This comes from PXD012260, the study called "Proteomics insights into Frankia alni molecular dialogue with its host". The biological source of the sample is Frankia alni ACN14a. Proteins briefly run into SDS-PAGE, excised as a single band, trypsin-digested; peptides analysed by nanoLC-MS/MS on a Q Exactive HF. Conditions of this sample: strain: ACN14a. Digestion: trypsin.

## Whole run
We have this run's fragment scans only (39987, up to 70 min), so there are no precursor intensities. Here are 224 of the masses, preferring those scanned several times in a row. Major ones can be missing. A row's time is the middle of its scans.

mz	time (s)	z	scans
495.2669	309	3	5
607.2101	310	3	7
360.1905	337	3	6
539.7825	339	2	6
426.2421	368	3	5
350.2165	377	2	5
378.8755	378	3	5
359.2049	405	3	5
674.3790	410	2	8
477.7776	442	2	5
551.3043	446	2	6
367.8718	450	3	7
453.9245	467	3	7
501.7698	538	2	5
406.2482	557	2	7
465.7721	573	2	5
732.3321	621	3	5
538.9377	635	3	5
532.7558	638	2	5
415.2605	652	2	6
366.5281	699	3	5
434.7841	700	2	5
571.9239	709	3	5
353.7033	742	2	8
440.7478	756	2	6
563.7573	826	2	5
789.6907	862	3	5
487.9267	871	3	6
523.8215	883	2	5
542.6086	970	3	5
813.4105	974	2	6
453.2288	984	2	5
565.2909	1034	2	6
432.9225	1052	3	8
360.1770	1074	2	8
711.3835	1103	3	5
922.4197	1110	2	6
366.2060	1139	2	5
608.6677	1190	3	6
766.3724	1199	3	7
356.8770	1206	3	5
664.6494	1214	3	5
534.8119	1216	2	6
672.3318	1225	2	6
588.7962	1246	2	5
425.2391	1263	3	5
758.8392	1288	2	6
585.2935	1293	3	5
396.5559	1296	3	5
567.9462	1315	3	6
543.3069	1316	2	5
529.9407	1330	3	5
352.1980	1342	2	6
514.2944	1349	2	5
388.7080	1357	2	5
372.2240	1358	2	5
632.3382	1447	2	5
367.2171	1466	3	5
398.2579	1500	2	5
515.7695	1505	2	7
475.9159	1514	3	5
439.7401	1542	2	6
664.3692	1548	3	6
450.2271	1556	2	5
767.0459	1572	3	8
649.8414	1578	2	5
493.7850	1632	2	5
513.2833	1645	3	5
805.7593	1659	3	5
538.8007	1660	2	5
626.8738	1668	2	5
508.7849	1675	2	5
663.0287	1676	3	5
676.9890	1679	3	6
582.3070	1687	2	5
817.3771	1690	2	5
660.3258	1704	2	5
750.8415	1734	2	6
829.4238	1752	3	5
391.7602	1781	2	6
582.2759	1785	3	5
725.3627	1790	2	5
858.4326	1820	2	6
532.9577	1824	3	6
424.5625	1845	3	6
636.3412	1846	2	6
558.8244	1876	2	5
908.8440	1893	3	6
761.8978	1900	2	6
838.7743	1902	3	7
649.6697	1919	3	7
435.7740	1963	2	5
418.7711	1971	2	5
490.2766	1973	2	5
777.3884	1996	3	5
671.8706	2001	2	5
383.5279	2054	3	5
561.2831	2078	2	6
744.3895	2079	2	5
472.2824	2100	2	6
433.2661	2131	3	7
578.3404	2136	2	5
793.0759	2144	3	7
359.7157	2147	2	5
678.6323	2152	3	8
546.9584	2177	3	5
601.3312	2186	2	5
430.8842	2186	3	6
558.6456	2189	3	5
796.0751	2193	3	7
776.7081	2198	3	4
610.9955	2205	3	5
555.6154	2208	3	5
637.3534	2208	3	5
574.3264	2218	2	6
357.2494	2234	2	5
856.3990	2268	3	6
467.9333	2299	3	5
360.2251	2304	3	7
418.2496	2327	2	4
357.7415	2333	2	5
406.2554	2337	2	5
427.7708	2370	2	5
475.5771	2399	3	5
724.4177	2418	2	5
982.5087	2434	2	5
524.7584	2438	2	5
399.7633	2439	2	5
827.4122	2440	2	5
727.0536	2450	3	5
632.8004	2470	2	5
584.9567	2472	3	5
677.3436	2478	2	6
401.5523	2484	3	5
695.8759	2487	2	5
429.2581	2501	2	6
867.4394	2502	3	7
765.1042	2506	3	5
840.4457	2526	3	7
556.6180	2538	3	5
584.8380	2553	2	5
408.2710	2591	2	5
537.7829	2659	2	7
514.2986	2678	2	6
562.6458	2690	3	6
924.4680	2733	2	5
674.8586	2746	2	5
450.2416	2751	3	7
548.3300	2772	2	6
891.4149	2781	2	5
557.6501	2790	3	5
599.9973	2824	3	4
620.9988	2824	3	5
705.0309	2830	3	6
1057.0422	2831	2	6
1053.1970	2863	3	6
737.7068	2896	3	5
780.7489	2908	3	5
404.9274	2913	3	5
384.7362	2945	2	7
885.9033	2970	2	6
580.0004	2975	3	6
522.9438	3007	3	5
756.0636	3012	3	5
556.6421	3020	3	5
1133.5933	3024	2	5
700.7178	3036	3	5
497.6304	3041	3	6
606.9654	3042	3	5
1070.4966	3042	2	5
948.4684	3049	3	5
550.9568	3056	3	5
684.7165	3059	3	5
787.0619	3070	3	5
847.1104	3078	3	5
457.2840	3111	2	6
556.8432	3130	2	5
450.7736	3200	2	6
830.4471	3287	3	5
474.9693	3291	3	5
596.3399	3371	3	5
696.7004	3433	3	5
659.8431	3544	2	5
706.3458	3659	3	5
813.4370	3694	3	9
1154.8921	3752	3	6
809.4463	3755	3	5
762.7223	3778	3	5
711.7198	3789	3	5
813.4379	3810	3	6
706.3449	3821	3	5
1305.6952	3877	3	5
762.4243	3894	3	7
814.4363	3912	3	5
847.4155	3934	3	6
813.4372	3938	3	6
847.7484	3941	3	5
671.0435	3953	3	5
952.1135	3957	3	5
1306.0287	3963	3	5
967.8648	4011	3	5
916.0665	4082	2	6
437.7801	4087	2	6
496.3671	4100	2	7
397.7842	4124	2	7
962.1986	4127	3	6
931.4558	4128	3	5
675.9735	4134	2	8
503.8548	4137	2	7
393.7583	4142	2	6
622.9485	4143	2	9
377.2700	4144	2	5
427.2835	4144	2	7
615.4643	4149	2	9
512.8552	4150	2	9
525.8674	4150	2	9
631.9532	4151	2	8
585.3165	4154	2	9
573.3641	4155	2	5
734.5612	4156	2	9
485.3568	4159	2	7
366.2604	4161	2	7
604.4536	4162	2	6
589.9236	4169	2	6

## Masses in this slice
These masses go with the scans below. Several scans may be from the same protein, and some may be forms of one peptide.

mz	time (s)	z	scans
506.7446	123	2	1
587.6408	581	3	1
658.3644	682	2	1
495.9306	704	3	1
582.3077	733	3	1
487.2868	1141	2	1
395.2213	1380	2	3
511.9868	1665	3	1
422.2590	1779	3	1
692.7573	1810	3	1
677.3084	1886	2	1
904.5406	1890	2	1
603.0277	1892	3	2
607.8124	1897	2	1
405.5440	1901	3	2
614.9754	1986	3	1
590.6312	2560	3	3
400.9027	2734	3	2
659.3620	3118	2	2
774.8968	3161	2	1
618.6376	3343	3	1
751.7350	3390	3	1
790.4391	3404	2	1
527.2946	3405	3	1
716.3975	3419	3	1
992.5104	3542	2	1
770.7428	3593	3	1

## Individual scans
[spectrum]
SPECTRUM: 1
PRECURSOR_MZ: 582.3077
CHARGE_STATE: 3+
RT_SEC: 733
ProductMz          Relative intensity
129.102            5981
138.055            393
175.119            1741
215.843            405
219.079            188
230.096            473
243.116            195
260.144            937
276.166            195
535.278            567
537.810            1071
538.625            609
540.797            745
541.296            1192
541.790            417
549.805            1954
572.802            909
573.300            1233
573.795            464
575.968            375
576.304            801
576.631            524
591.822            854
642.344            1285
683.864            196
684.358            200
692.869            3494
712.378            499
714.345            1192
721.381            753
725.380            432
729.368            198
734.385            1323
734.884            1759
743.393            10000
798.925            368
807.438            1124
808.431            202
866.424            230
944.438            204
Explained peaks: y13²⁺ = 743.393, y12²⁺ = 692.869, y13-NH3²⁺ = 734.884, y1 = 175.119, y13-H2O²⁺ = 734.385, y11²⁺ = 642.344, y14²⁺ = 807.438, b2 = 260.144, y10²⁺ = 591.822, prec-H2O³⁺ = 576.304, b13²⁺ = 721.381, y14³⁺ = 538.625, y9²⁺ = 535.278, prec-NH3³⁺ = 576.631, b13-H2O²⁺ = 712.378, b10-H2O²⁺ = 541.790, y14-NH3²⁺ = 798.925, y7-NH3 = 866.424, y12-NH3²⁺ = 684.358, y6-NH3 = 729.368, y12-H2O²⁺ = 683.864, b2-NH3 = 243.116
Match: MKTTTLSVHTGRQER
Estimated confidence: 99%

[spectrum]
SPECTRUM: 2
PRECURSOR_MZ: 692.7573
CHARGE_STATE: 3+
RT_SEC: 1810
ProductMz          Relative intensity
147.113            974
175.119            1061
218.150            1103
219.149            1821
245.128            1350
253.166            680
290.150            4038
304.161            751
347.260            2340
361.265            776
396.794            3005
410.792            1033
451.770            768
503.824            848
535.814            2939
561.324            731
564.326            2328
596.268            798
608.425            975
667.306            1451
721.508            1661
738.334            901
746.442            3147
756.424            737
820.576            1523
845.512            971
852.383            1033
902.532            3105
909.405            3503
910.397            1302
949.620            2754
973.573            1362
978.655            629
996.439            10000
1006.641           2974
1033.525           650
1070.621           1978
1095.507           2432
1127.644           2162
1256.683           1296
Explained peaks: y7 = 746.442, y9 = 902.532, b9 = 1006.641, y11²⁺ = 535.814, b8 = 949.620, y12²⁺ = 564.326, y12 = 1127.644, y11 = 1070.621, b6 = 721.508, b7 = 820.576, y10 = 973.573, y13 = 1256.683, y2 = 218.150, b7²⁺ = 410.792, b5 = 608.425, y1 = 147.113, y8 = 845.512, b9²⁺ = 503.824, y9²⁺ = 451.770, y5 = 561.324, b2-NH3 = 253.166
Match: LRKPLLVEGPAGVGKTELAK
Estimated confidence: 99%
Apparently also in the isolation window: AAFVSGNAAYEER, 2+, precursor 692.83. Ions: y1 = 175.119, b3 = 290.150, y2 = 304.161, y4 = 596.268, y5 = 667.306, y7 = 852.383, y8 = 909.405, y9 = 996.439, y10 = 1095.507

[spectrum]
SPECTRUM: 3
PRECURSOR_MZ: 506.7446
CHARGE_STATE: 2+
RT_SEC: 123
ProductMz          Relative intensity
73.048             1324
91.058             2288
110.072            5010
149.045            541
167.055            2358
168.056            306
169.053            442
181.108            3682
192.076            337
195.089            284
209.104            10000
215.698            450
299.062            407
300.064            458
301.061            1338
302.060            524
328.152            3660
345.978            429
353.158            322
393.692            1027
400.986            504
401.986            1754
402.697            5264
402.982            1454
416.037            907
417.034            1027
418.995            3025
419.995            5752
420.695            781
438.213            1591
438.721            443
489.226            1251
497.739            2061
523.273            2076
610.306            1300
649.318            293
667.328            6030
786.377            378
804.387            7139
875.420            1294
Explained peaks: b2 = 209.104, y8 = 804.387, y7 = 667.328, y8²⁺ = 402.697, imm(H) = 110.072, a2 = 181.108, b3-H2O = 328.152, y5 = 523.273, prec-H2O²⁺ = 497.739, y9²⁺ = 438.213, y6 = 610.306, y9 = 875.420, y8-H2O²⁺ = 393.692, y8-H2O = 786.377, internal AHGS = 353.158, y7-H2O = 649.318, internal HG = 195.089
Match: HAHGSPGHGR
Estimated confidence: 99%

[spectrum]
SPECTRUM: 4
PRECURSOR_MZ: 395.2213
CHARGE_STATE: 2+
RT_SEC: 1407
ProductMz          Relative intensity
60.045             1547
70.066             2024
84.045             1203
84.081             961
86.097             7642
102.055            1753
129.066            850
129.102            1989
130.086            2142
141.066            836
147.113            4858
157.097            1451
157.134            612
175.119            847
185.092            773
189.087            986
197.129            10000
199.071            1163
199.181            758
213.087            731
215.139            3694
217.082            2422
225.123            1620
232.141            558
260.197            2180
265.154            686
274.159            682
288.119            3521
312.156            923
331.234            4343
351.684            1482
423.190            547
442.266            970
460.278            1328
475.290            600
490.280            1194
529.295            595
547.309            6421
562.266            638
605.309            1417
Explained peaks: imm(L/I) = 86.097, y5 = 547.309, y1 = 147.113, y3 = 331.234, a2 = 215.139, internal SEA = 288.119, internal SE = 217.082, y2 = 260.197, y1-NH3 = 130.086, y1-H2O = 129.102, a1 = 102.055, b2-H2O = 225.123, imm(S) = 60.045, y4 = 460.278, imm(E-H2O) = 84.045, internal SE-H2O = 199.071, internal SE-CO = 189.087, y4-H2O = 442.266, imm(K-NH3) = 84.081, b3-H2O = 312.156, y5-H2O²⁺ = 265.154, y5²⁺ = 274.159, y5-H2O = 529.295
Match: ELSEALK
Estimated confidence: 99%

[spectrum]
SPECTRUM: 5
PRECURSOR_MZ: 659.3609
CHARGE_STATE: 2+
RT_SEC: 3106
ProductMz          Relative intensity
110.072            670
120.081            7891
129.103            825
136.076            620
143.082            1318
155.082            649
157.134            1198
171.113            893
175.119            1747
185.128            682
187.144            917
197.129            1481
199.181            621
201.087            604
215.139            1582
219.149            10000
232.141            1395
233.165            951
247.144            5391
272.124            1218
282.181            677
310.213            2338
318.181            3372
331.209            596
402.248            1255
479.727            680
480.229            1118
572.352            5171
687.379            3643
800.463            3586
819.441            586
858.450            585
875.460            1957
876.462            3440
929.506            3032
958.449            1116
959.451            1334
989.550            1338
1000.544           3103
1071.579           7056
Explained peaks: a2 = 219.149, imm(F) = 120.081, y11 = 1071.579, b2 = 247.144, y6 = 572.352, y7 = 687.379, y8 = 800.463, b3 = 318.181, y10 = 1000.544, y9 = 929.506, y1 = 175.119, y2 = 232.141, internal AA = 143.082, y4 = 402.248, internal AAE = 272.124, internal LA-CO = 157.134, internal VA = 171.113, internal LA = 185.128, internal AE = 201.087, y3 = 331.209
Match: FVAAEIDGLAVGR
Estimated confidence: 99%

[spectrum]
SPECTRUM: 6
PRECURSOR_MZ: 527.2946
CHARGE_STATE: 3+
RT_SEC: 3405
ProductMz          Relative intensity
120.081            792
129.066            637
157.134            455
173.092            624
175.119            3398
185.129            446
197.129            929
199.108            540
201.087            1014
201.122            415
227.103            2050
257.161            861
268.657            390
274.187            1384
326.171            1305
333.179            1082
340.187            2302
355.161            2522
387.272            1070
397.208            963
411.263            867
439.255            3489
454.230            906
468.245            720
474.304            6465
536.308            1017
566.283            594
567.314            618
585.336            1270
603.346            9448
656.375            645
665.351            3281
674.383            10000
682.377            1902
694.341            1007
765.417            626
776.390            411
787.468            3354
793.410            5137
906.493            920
Explained peaks: y6 = 674.383, y5 = 603.346, y4 = 474.304, b7 = 793.410, b4 = 439.255, y1 = 175.119, y7 = 787.468, b6 = 665.351, internal PEQ = 355.161, internal PEL = 340.187, internal PE = 227.103, y2 = 274.187, b3 = 326.171, y5-H2O = 585.336, y3 = 387.272, b5 = 536.308, internal AE = 201.087, internal PELPEQ = 694.341, b2 = 197.129, b8 = 906.493, a4 = 411.263, y2-NH3 = 257.161, internal LPEQ = 468.245, y6-H2O = 656.375, a7 = 765.417, internal AE-CO = 173.092, internal PELPE = 566.283, internal PE-CO = 199.108, internal LA-CO = 157.134, internal LA = 185.129, internal SL = 201.122, b7-NH3 = 776.390
Match: VPELPEQLAESLVR
Estimated confidence: 90%
Other possibilities: PVELPEQLAESLVR 5%
The peaks leave doubt about the order of one residue pair.

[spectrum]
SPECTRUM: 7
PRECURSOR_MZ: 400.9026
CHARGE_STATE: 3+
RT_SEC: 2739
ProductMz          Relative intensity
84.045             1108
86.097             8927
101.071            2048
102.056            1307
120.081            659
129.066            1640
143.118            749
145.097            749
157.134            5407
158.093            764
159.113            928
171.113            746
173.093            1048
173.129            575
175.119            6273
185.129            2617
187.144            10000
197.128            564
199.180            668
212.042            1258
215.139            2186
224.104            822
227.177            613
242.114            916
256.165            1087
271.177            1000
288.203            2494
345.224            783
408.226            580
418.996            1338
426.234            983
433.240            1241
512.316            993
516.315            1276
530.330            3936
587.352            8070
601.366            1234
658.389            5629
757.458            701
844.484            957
Explained peaks: imm(L/I) = 86.097, y1 = 175.119, y6 = 658.389, a2 = 157.134, y4 = 530.330, b2 = 185.129, y2 = 288.203, internal GA-CO = 101.071, internal GA = 129.066, imm(E) = 102.056, y5 = 601.366, imm(E-H2O) = 84.045, b3 = 256.165, internal AT = 173.093, y2-NH3 = 271.177, y4-H2O = 512.316, b5-H2O = 426.234, y8 = 844.484, y1-NH3 = 158.093, internal AT-CO = 145.097, y7 = 757.458, internal LI-CO = 199.180, internal LI = 227.177
Match: ALATSVGAELIR
Estimated confidence: 99%

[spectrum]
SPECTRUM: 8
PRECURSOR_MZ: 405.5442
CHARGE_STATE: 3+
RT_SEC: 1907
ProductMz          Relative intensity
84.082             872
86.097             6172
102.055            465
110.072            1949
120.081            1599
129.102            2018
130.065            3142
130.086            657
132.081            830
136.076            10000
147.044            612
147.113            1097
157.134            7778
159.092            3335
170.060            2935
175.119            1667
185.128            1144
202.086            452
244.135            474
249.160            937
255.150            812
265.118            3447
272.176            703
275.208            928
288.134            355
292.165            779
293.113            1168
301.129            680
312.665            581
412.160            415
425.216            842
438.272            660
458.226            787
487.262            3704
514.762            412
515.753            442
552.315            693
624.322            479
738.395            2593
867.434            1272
Explained peaks: imm(Y) = 136.076, a2 = 157.134, imm(L/I) = 86.097, internal YE-CO = 265.118, imm(W) = 159.092, y5 = 738.395, y1-H2O = 129.102, y6 = 867.434, internal YE = 293.113, b2 = 185.128, y1 = 147.113, y2 = 275.208, imm(K-NH3) = 84.082, y6-H2O²⁺ = 425.216, internal YK = 292.165, y4 = 552.315, internal WN = 301.129, y3 = 438.272, y1-NH3 = 130.086, imm(E) = 102.055, y7²⁺ = 515.753
Match: ALYEWNYKK
Estimated confidence: 99%

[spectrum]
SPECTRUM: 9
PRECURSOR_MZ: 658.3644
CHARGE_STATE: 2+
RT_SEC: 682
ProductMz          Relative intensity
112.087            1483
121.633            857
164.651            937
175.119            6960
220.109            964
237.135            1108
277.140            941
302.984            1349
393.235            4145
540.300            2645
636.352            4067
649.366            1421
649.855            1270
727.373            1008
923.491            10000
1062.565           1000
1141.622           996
Explained peaks: y9 = 923.491, y1 = 175.119, b3 = 393.235, y10²⁺ = 540.300, imm(R-NH3) = 112.087, prec-H2O²⁺ = 649.366, prec-NH3²⁺ = 649.855, b2 = 237.135, y7 = 727.373, y10-NH3 = 1062.565, b11 = 1141.622
Match: VHRPVPTPAGER
Estimated confidence: 90%

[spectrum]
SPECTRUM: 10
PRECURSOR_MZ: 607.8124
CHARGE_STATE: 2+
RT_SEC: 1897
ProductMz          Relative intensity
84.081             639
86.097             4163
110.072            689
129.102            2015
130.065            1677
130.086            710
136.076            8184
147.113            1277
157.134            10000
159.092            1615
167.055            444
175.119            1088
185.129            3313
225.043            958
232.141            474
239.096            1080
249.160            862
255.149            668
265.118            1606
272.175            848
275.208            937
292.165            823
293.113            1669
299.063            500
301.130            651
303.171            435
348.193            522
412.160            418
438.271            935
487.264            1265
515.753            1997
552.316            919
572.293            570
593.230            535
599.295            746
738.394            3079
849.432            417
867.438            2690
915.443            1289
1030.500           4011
Same neutral mass as scan 8, at another charge and at about the same time. Shared peaks include that scan's b2, y1, y2, y3, y4, y5, y6 and y7²⁺.
Explained peaks: a2 = 157.134, imm(Y) = 136.076, imm(L/I) = 86.097, y7 = 1030.500, b2 = 185.129, y5 = 738.394, y6 = 867.438, y1-H2O = 129.102, y7²⁺ = 515.753, internal YE = 293.113, imm(W) = 159.092, internal YE-CO = 265.118, y1 = 147.113, y2 = 275.208, y3 = 438.271, y4 = 552.316, internal YK = 292.165, prec-NH3²⁺ = 599.295, y1-NH3 = 130.086, internal WN = 301.130, imm(K-NH3) = 84.081, y8²⁺ = 572.293, b3 = 348.193, y6-H2O = 849.432
Match: ALYEWNYKK
Estimated confidence: 99%

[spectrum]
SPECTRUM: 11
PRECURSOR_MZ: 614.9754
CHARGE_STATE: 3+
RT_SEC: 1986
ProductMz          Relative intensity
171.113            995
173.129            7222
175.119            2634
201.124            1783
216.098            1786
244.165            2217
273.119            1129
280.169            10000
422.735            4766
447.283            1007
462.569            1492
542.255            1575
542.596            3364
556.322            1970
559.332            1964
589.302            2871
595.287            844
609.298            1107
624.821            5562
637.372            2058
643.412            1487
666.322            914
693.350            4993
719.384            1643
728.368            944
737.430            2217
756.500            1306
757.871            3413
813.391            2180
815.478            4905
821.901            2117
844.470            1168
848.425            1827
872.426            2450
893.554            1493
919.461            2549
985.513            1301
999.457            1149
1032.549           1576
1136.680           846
Explained peaks: y4²⁺ = 280.169, a2 = 173.129, y11²⁺ = 624.821, y12²⁺ = 693.350, y7²⁺ = 422.735, y13²⁺ = 757.871, y10²⁺ = 589.302, y1 = 175.119, b7 = 813.391, y14²⁺ = 821.901, y4 = 559.332, b2 = 201.124, y7 = 844.470, b9 = 999.457, prec-NH3³⁺ = 609.298, internal VA = 171.113, y6-NH3 = 728.368, b6 = 666.322, b5 = 595.287
Match: SLQEHAFADVADVRER
Estimated confidence: 99%

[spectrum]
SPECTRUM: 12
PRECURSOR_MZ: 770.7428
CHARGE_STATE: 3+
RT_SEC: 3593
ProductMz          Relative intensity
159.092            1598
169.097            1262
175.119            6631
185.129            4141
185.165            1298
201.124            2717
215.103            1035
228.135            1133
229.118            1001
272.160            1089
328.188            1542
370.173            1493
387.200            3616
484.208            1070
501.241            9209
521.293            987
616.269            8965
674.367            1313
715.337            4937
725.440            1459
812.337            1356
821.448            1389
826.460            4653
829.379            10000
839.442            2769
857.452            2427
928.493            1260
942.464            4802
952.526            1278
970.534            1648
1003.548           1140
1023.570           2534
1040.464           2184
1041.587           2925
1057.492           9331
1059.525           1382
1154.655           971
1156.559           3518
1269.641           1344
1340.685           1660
Explained peaks: y7 = 829.379, y9 = 1057.492, y4 = 501.241, y5 = 616.269, y1 = 175.119, y6 = 715.337, y8 = 942.464, b2 = 185.129, y3 = 387.200, y10 = 1156.559, b8-H2O = 839.442, internal SI = 201.124, b10-H2O = 1023.570, b8 = 857.452, y9-NH3 = 1040.464, y12 = 1340.685, b9 = 970.534, imm(W) = 159.092, internal LVD = 328.188, y3-NH3 = 370.173, y11 = 1269.641, b9-H2O = 952.526, internal LN = 228.135, internal LGT = 272.160, internal VD = 215.103, internal DL = 229.118, b11 = 1154.655
Match: LALGTWQSIALVDLNVDNPDR
Estimated confidence: 99%

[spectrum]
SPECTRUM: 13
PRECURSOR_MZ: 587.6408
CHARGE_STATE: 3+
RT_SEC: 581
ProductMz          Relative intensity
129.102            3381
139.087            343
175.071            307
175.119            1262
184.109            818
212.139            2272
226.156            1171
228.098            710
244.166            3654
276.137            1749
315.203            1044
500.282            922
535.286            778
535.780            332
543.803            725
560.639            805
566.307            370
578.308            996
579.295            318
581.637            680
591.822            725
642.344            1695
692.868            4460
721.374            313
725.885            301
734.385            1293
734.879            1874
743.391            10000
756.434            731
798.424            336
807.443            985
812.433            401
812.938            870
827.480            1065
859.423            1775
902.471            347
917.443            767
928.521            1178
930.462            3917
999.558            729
Against scan 1, this peptide measures about 16.00 Da heavier. The peaks in common include that scan's y1, y10²⁺, y11²⁺, y12²⁺, y13²⁺ and y14²⁺. Moved by the same mass: that scan's b2 to 276.137.
Explained peaks: y13²⁺ = 743.391, y12²⁺ = 692.868, b2-CH4SO = 212.139, y13-NH3²⁺ = 734.879, b2 = 276.137, y11²⁺ = 642.344, y13-H2O²⁺ = 734.385, y1 = 175.119, y14²⁺ = 807.443, y10²⁺ = 591.822, prec-H2O³⁺ = 581.637, prec-CH4SO³⁺ = 566.307
Match: M[Oxidation]KTTTLSVHTGRQER
Estimated confidence: 99%
Apparently also in the isolation window: SSATAVRGEAPK, 2+, precursor 587.32. Ions: b2 = 175.071, y2 = 244.166, y3 = 315.203, y7 = 756.434, b9 = 859.423, y9 = 928.521, b10 = 930.462, y10 = 999.558

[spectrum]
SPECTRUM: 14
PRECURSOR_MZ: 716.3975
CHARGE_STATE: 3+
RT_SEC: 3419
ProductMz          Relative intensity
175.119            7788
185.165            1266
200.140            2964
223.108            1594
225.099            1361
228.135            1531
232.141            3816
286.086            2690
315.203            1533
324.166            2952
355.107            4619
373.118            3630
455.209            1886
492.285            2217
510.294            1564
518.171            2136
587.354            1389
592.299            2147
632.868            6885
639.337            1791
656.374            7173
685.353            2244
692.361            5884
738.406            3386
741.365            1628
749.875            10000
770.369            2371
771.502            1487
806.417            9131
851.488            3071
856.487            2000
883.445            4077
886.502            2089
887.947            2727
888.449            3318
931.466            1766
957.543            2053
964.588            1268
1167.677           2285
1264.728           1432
Explained peaks: y1 = 175.119, y6 = 656.374, y12²⁺ = 632.868, b8 = 883.445, y2 = 232.141, b3 = 324.166, b7 = 770.369, y11 = 1167.677, y8 = 856.487, b4 = 455.209, internal PPTLT = 510.294, y12 = 1264.728, b2 = 225.099
Match: SHVMPAFIPPTLTVPVLDGR
Estimated confidence: 98%

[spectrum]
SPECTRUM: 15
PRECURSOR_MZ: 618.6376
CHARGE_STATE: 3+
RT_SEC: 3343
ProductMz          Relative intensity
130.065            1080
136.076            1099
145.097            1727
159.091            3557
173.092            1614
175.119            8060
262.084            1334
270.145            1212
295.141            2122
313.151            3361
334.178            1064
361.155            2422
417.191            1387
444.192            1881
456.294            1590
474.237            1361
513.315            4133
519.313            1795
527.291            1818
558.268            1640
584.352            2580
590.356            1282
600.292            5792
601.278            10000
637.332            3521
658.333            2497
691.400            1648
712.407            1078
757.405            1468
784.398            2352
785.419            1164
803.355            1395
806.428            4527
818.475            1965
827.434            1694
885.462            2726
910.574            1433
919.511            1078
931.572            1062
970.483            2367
Explained peaks: none made
Match: no peptide assigned
Some peaks fit a peptide that may have been co-isolated: YGLVAFSSSLDQAGPLAR, 3+, precursor 617.99. Ions: y1 = 175.119, b3 = 334.178, y4 = 456.294, y5 = 513.315, y6 = 584.352, y7 = 712.407, y8 = 827.434

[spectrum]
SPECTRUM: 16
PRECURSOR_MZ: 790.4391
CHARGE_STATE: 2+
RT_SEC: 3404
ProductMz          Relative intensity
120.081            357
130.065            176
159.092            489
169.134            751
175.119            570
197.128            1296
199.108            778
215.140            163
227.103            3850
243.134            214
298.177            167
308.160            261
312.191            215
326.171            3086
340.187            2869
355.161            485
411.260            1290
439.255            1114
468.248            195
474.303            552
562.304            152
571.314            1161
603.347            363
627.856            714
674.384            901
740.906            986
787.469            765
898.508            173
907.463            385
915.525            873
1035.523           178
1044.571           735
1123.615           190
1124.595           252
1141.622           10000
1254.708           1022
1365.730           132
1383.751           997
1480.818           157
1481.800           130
Same neutral mass as scan 6, in a different charge state and at about the same time. Shared peaks include that scan's b2, b3, b4, y1, y4, y5, y6 and y7.
Explained peaks: y10 = 1141.622, internal PE = 227.103, b3 = 326.171, internal PEL = 340.187, b2 = 197.128, a4 = 411.260, y10²⁺ = 571.314, b4 = 439.255, y11 = 1254.708, y12 = 1383.751, y13²⁺ = 740.906, y6 = 674.384, y8 = 915.525, internal PE-CO = 199.108, y7 = 787.469, a2 = 169.134, y9 = 1044.571, y11²⁺ = 627.856, y1 = 175.119, y4 = 474.303, internal PEQ = 355.161, y5 = 603.347, b3-H2O = 308.160, y10-NH3 = 1124.595, internal EL = 243.134, internal LPEQ = 468.248, y10-H2O = 1123.615, y8-NH3 = 898.508, a3 = 298.177, internal EL-CO = 215.140, y10-H2O²⁺ = 562.304, y12-H2O = 1365.730
Match: VPELPEQLAESLVR
Estimated confidence: 99%

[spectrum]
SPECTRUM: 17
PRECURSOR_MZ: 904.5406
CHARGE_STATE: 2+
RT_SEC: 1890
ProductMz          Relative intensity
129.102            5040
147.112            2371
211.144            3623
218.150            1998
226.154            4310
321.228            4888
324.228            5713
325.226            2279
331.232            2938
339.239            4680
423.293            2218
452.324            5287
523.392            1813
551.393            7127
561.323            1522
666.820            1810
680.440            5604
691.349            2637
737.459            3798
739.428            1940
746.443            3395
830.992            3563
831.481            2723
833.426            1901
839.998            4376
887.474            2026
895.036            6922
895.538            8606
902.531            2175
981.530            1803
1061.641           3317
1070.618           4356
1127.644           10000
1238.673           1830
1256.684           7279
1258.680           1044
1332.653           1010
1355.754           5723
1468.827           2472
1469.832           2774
Explained peaks: y12 = 1127.644, prec-NH3²⁺ = 895.538, y13 = 1256.684, b5 = 551.393, prec-H2O²⁺ = 895.036, y14 = 1355.754, internal PLL = 324.228, b6 = 680.440, b4 = 452.324, y1-H2O = 129.102, b3-H2O = 321.228, b3 = 339.239, y17²⁺ = 839.998, y11 = 1070.618, b2 = 226.154, b7 = 737.459, internal PL = 211.144, b17²⁺ = 830.992, y7 = 746.443, b11 = 1061.641, y3 = 331.232, y15+i = 1469.832, y17-NH3²⁺ = 831.481, y15 = 1468.827, y1 = 147.112, internal PLLV = 423.293, y9 = 902.531, y2 = 218.150, y13-H2O = 1238.673, y5 = 561.323
Match: KPLLVEGPAGVGKTELAK selected as M+1
Estimated confidence: 99%

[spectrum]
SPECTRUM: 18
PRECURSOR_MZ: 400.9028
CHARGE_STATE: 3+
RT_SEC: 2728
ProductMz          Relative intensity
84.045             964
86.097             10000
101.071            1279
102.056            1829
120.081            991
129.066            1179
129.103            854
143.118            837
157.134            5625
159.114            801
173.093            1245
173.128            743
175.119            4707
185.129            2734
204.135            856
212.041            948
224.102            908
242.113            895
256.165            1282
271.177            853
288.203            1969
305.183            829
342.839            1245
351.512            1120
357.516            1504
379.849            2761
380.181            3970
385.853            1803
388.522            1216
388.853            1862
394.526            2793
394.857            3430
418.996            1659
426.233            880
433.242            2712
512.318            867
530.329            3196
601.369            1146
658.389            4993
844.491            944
The same precursor as scan 7 and at about the same time. The peaks in common include scan 7's b2, b3, y1, y2, y4, y5, y6 and y8.
Explained peaks: imm(L/I) = 86.097, a2 = 157.134, y6 = 658.389, y1 = 175.119, y4 = 530.329, b2 = 185.129, y2 = 288.203, imm(E) = 102.056, b3 = 256.165, internal GA-CO = 101.071, internal AT = 173.093, internal GA = 129.066, y5 = 601.369, imm(E-H2O) = 84.045, y8 = 844.491, b5-H2O = 426.233, y4-H2O = 512.318, y2-NH3 = 271.177
Match: ALATSVGAELIR
Estimated confidence: 99%

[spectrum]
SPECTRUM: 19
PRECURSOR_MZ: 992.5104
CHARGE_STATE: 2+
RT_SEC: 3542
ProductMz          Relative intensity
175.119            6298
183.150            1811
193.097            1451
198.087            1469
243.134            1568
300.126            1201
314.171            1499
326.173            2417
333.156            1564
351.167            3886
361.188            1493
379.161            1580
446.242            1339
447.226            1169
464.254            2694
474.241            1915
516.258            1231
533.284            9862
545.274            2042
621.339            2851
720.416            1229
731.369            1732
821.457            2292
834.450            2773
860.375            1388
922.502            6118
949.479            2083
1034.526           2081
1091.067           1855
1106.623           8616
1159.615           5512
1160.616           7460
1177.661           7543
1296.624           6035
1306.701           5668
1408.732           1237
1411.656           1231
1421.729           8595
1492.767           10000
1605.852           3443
Explained peaks: y14 = 1492.767, y10 = 1106.623, y13 = 1421.729, y11 = 1177.661, y1 = 175.119, y8 = 922.502, y12 = 1306.701, a4 = 351.167, y15 = 1605.852, y5 = 621.339, y7 = 821.457, b6-H2O = 545.274, b5-H2O = 474.241, b4 = 379.161, internal EAI = 314.171, y3 = 361.188, b3-H2O = 198.087, b9-H2O = 860.375, internal FLAD = 447.226
Match: GTGYLADEAIATTVFLADR
Estimated confidence: 90%
Apparently also in the isolation window: NGQEFDTTWGTGQAATFPLDSTIPGFGR, 3+, precursor 991.14. Ions: y5 = 533.284, y8 = 834.450, y9 = 949.479, y11 = 1159.615

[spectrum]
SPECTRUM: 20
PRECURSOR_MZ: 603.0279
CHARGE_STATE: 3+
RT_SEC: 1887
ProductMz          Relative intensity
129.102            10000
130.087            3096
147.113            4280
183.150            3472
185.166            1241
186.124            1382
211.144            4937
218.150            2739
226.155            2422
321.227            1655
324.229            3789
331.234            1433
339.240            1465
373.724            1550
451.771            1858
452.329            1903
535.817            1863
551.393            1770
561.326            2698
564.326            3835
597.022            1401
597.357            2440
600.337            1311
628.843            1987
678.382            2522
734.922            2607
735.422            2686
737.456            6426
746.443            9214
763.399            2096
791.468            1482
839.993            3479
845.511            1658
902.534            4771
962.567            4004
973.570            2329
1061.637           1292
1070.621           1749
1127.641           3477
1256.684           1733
Relative to scan 2, this peptide measures about 269.19 Da lighter. Shared peaks include that scan's y9, y9²⁺, y10, y11, y11²⁺, y12, y12²⁺ and y13. Shifted by that mass: that scan's b5 to 339.240 (b3 here), b6 to 452.329 (b4 here), b7 to 551.393 (b5 here), b9 to 737.456 (b7 here).
Explained peaks: y1-H2O = 129.102, y7 = 746.443, b7 = 737.456, internal PL = 211.144, y9 = 902.534, y1 = 147.113, b10 = 962.567, y12²⁺ = 564.326, internal PLL = 324.229, y17²⁺ = 839.993, y12 = 1127.641, internal PL-CO = 183.150, y1-NH3 = 130.087, y2 = 218.150, y5 = 561.326, y15²⁺+i = 735.422, y15²⁺ = 734.922, y14²⁺ = 678.382, prec-NH3³⁺ = 597.357, b2 = 226.155, y10 = 973.570, y13²⁺ = 628.843, b4 = 452.329, y11²⁺ = 535.817, y9²⁺ = 451.771, b5 = 551.393, y11 = 1070.621, y13 = 1256.684, y8 = 845.511, b3-H2O = 321.227, y7²⁺ = 373.724, y16²⁺ = 791.468, b3 = 339.240, y3 = 331.234, prec-H2O³⁺ = 597.022, internal GK = 186.124, b11 = 1061.637
Match: KPLLVEGPAGVGKTELAK
Estimated confidence: 99%

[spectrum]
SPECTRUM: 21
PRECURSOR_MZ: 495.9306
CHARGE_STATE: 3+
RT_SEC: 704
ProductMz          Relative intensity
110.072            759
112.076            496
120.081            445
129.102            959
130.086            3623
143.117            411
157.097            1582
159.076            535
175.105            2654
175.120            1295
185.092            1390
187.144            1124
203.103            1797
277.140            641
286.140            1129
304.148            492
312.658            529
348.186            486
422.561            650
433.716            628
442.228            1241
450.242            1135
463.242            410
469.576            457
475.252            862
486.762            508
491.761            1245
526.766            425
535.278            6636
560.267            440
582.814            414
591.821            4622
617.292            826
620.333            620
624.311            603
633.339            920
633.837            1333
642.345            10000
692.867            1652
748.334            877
Compared with scan 1, this peptide measures about 259.13 Da lighter. Recurring here: that scan's y1, y9²⁺, y11²⁺ and y12²⁺. Shifted by that mass, divided by the ion's charge: scan 1's b13²⁺ to 591.821 (b11²⁺ here).
Explained peaks: y11²⁺ = 642.345, y9²⁺ = 535.278, b11²⁺ = 591.821, a2 = 175.105, b2 = 203.103, y12²⁺ = 692.867, b2-H2O = 185.092, y11-NH3²⁺ = 633.837, y1 = 175.120, y8²⁺ = 491.761, y7²⁺ = 442.228, b3-H2O = 286.140, y11-H2O²⁺ = 633.339, imm(H) = 110.072, y7-NH3²⁺ = 433.716, internal TG = 159.076, b3 = 304.148, y9-NH3²⁺ = 526.766, b11-H2O²⁺ = 582.814
Match: TTTLSVHTGRQER
Estimated confidence: 99%

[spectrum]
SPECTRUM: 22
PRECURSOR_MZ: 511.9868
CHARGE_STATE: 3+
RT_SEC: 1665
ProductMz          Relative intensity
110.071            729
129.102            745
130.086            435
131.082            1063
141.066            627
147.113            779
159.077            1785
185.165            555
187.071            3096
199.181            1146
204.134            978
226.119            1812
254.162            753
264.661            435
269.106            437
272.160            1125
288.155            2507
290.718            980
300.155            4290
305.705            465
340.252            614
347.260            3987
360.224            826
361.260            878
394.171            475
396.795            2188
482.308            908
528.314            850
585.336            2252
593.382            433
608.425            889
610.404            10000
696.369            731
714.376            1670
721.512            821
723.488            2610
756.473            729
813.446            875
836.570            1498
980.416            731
Relative to scan 2, this peptide measures about 542.31 Da lighter. Shared peaks include scan 2's b5, b6 and y1. Shifted by that mass, divided by the ion's charge: scan 2's y7 to 204.134 (y2 here), y9 to 360.224 (y4 here), y11 to 528.314 (y6 here), y11²⁺ to 264.661 (y6²⁺ here), y12 to 585.336 (y7 here).
Explained peaks: y7 = 585.336, internal GPA = 226.119, y8 = 714.376, y2 = 204.134, b5 = 608.425, b6²⁺ = 361.260, y9 = 813.446, y6 = 528.314, y4 = 360.224, b6 = 721.512, y1 = 147.113, y1-H2O = 129.102, y8-H2O = 696.369, y1-NH3 = 130.086, y6²⁺ = 264.661
Match: LRKPLLVEGPAGVGK
Estimated confidence: 99%
Apparently also in the isolation window: GEIIPRPIK, 2+, precursor 511.82. Ions: b2 = 187.071, b3 = 300.155, y5 = 610.404, y6 = 723.488, y7 = 836.570

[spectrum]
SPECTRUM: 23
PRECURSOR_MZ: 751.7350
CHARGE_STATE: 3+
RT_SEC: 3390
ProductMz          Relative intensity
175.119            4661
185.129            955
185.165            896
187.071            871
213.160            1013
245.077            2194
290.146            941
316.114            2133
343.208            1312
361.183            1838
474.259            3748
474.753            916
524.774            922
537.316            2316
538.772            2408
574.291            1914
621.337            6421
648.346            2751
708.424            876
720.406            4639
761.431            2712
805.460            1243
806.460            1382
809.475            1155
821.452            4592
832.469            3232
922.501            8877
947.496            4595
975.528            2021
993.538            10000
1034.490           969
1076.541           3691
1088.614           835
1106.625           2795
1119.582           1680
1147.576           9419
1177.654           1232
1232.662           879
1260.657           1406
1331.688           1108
Relative to scan 19, this peptide measures about 269.18 Da heavier. Recurring here: scan 19's y1, y3, y5, y7, y8, y10 and y11. Moved by the same mass: scan 19's b4 to 648.346 (b6 here).
Explained peaks: y9 = 993.538, b11 = 1147.576, y8 = 922.501, y5 = 621.337, y1 = 175.119, y6 = 720.406, b9 = 947.496, y7 = 821.452, b10 = 1076.541, b8 = 832.469, y10 = 1106.625, b6 = 648.346, b7 = 761.431, b10²⁺ = 538.772, internal DE = 245.077, internal ADE = 316.114, y9-H2O = 975.528, b11²⁺ = 574.291, y3 = 361.183, a11 = 1119.582, b12 = 1260.657, y11 = 1177.654, b13 = 1331.688, internal LA = 185.129, y2 = 290.146, a12 = 1232.662, internal AD = 187.071, y10-H2O = 1088.614
Match: LRGTGYLADEAIATTVFLADR
Estimated confidence: 99%

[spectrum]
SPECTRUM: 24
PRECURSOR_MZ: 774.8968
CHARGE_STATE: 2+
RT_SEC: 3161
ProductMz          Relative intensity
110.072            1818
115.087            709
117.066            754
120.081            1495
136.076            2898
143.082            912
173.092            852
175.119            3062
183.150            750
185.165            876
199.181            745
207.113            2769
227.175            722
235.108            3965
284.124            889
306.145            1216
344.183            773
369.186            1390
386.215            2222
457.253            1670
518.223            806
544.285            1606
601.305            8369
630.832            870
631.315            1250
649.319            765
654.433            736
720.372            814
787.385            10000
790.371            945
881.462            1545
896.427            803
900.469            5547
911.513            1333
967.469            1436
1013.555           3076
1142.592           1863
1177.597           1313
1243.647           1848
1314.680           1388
Explained peaks: y7 = 787.385, y6 = 601.305, y8 = 900.469, b2 = 235.108, y9 = 1013.555, y1 = 175.119, imm(Y) = 136.076, a2 = 207.113, y3 = 386.215, y10 = 1142.592, y11 = 1243.647, y4 = 457.253, y5 = 544.285, y3-NH3 = 369.186, y12 = 1314.680, b6-H2O = 631.315, b3 = 306.145, internal AA = 143.082, internal AT = 173.092, b5-H2O = 518.223, internal TEL = 344.183, b6 = 649.319, internal LL-CO = 199.181, internal LL = 227.175, internal AA-CO = 115.087
Match: YAATELLWGSAPNR
Estimated confidence: 99%

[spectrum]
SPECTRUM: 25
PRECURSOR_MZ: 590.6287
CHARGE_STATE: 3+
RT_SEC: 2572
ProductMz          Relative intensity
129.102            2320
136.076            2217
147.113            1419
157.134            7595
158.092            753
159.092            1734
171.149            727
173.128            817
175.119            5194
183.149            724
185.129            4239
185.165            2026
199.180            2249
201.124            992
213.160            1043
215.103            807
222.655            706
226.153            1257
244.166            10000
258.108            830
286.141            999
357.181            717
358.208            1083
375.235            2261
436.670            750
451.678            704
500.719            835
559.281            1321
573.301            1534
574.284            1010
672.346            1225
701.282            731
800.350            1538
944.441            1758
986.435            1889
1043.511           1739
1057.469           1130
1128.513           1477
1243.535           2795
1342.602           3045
Explained peaks: y1 = 175.119, imm(Y) = 136.076, y5 = 559.281, y1-NH3 = 158.092
Match: RC[Carbamidomethyl]LYLNLDYPSAER
Estimated confidence: 50%
Other possibilities: other 50%

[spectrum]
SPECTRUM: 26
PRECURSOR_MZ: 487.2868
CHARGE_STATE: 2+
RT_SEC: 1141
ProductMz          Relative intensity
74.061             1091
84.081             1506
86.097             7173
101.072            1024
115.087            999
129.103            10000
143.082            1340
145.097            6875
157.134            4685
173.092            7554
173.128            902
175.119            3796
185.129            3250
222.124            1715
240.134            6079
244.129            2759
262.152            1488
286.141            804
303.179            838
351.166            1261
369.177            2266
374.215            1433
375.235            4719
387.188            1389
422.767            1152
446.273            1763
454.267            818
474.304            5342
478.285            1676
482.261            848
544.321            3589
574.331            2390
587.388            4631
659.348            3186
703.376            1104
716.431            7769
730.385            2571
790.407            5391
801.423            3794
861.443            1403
Explained peaks: y6 = 716.431, imm(L/I) = 86.097, b2-H2O = 240.134, y4 = 474.304, y3 = 375.235, y5 = 587.388, y1 = 175.119, b3-H2O = 369.177, prec-H2O²⁺ = 478.285, imm(K-NH3) = 84.081, y2 = 262.152, b3 = 387.188, y7²⁺ = 422.767, b4-H2O = 482.261
Match: EKEIVLSR
Estimated confidence: 99%
Apparently also in the isolation window: LASEQASLR, 2+, precursor 487.77. Ions: b2 = 185.129, y4 = 446.273, y5 = 574.331, y6 = 703.376, y7 = 790.407, y8 = 861.443

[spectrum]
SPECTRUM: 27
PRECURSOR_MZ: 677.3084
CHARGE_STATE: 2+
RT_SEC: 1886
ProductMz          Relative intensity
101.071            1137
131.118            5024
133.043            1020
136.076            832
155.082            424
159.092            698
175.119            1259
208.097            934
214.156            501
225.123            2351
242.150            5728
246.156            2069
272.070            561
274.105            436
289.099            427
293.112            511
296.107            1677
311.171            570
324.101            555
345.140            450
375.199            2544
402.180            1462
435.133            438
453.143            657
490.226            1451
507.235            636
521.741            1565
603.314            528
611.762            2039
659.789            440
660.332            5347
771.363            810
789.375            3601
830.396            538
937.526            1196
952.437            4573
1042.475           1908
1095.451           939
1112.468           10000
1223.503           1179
Explained peaks: y9 = 1112.468, b2 = 242.150, y6 = 660.332, y8 = 952.437, y7 = 789.375, y3 = 375.199, b2-NH3 = 225.123, y2 = 246.156, y10-H2O²⁺ = 611.762, internal C[Carbamidomethyl]Y-CO = 296.107, b3 = 402.180, y4 = 490.226, y1 = 175.119, y10-NH3 = 1223.503, imm(Q) = 101.071, imm(C(cam)) = 133.043, y9-NH3 = 1095.451, imm(Y) = 136.076, y7-H2O = 771.363, internal C[Carbamidomethyl]YE = 453.143, internal C[Carbamidomethyl]Y = 324.101, y5 = 603.314, internal YE = 293.112, a2 = 214.156, internal C[Carbamidomethyl]YE-H2O = 435.133, internal QC[Carbamidomethyl] = 289.099
Match: LQC[Carbamidomethyl]YEGLDEAR
Estimated confidence: 99%

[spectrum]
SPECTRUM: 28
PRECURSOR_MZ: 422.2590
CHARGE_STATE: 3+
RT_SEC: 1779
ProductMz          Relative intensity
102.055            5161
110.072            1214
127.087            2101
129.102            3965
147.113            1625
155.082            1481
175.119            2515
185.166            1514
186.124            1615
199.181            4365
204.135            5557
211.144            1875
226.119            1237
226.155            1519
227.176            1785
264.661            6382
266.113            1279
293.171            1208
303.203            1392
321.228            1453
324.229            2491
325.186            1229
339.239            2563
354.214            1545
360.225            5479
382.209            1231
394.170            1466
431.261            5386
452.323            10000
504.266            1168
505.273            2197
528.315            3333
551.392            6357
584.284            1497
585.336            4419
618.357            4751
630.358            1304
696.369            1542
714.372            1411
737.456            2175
Compared with scan 22, the neutral mass is about 269.18 Da lighter. Shared peaks include scan 22's y1, y2, y4, y6, y6²⁺, y7 and y8. Shifted by that mass: that scan's b5 to 339.239 (b3 here), b6 to 452.323 (b4 here).
Explained peaks: b4 = 452.323, y6²⁺ = 264.661, b5 = 551.392, y2 = 204.135, y4 = 360.225, y5 = 431.261, imm(E) = 102.055, y7 = 585.336, internal LL-CO = 199.181, y1-H2O = 129.102, y6 = 528.315, b3 = 339.239, internal PLL = 324.229, b7 = 737.456, internal GP-CO = 127.087, internal PL = 211.144, internal LL = 227.176, y1 = 147.113, y2-H2O = 186.124, y8-H2O = 696.369, b2 = 226.155, internal GP = 155.082, b3-H2O = 321.228, y8 = 714.372, y3 = 303.203, internal GPA = 226.119, internal PAGVG = 382.209, internal PAGV = 325.186, y7²⁺ = 293.171
Match: KPLLVEGPAGVGK
Estimated confidence: 99%

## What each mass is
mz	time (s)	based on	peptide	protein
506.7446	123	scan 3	HAHGSPGHGR	Secondary thiamine-phosphate synthase enzyme (Q0RFQ2)
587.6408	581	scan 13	M[Oxidation]KTTTLSVHTGRQER	Secondary thiamine-phosphate synthase enzyme (Q0RFQ2)
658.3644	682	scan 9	VHRPVPTPAGER	Methyltransferase (Q0RLQ9)
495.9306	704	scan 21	TTTLSVHTGRQER	Secondary thiamine-phosphate synthase enzyme (Q0RFQ2)
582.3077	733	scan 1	MKTTTLSVHTGRQER	Secondary thiamine-phosphate synthase enzyme (Q0RFQ2)
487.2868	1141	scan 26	EKEIVLSR	AAA+ ATPase domain-containing protein (Q0RPF1)
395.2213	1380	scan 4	ELSEALK	AAA+ ATPase domain-containing protein (Q0RPF1)
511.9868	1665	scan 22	LRKPLLVEGPAGVGK	AAA+ ATPase domain-containing protein (Q0RPF1)
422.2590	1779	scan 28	KPLLVEGPAGVGK	AAA+ ATPase domain-containing protein (Q0RPF1)
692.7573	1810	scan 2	LRKPLLVEGPAGVGKTELAK	AAA+ ATPase domain-containing protein (Q0RPF1)
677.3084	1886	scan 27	LQC[Carbamidomethyl]YEGLDEAR	AAA+ ATPase domain-containing protein (Q0RPF1)
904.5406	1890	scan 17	KPLLVEGPAGVGKTELAK selected as M+1	AAA+ ATPase domain-containing protein (Q0RPF1)
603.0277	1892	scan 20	KPLLVEGPAGVGKTELAK	AAA+ ATPase domain-containing protein (Q0RPF1)
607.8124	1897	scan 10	ALYEWNYKK	AAA+ ATPase domain-containing protein (Q0RPF1)
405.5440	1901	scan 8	ALYEWNYKK	AAA+ ATPase domain-containing protein (Q0RPF1)
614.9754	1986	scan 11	SLQEHAFADVADVRER	AAA+ ATPase domain-containing protein (Q0RPF1)
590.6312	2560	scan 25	RC[Carbamidomethyl]LYLNLDYPSAER (uncertain)	AAA+ ATPase domain-containing protein (Q0RPF1), if the peptide is right
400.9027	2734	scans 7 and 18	ALATSVGAELIR	AAA+ ATPase domain-containing protein (Q0RPF1)
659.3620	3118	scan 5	FVAAEIDGLAVGR	Methyltransferase (Q0RLQ9)
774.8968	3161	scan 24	YAATELLWGSAPNR	Methyltransferase (Q0RLQ9)
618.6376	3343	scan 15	unlabelled	-
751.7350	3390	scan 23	LRGTGYLADEAIATTVFLADR	AAA+ ATPase domain-containing protein (Q0RPF1)
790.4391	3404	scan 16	VPELPEQLAESLVR	AAA+ ATPase domain-containing protein (Q0RPF1)
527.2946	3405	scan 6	VPELPEQLAESLVR	AAA+ ATPase domain-containing protein (Q0RPF1)
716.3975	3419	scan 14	SHVMPAFIPPTLTVPVLDGR	Secondary thiamine-phosphate synthase enzyme (Q0RFQ2)
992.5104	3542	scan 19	GTGYLADEAIATTVFLADR	AAA+ ATPase domain-containing protein (Q0RPF1)
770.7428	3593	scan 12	LALGTWQSIALVDLNVDNPDR	Secondary thiamine-phosphate synthase enzyme (Q0RFQ2)

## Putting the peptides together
- Scans 1, 3, 12, 13, 14 and 21: 5 peptides of Secondary thiamine-phosphate synthase enzyme (FRAAL5049, Q0RFQ2). These scans cover residues 5-19 and 79-129 of its 138 residues.
- Scans 2, 4, 6, 7, 8, 10, 11, 16, 17, 18, 19, 20, 22, 23, 26, 27 and 28: 13 peptides of AAA+ ATPase domain-containing protein (FRAAL1932, Q0RPF1). These scans cover residues 10-98, 195-201 and 217-238 of its 303 residues. Scan 25 may belong here too.
- Scans 5, 9 and 24: 3 peptides of Methyltransferase (FRAAL2901, Q0RLQ9). These scans cover residues 10-36 and 180-191 of its 207 residues.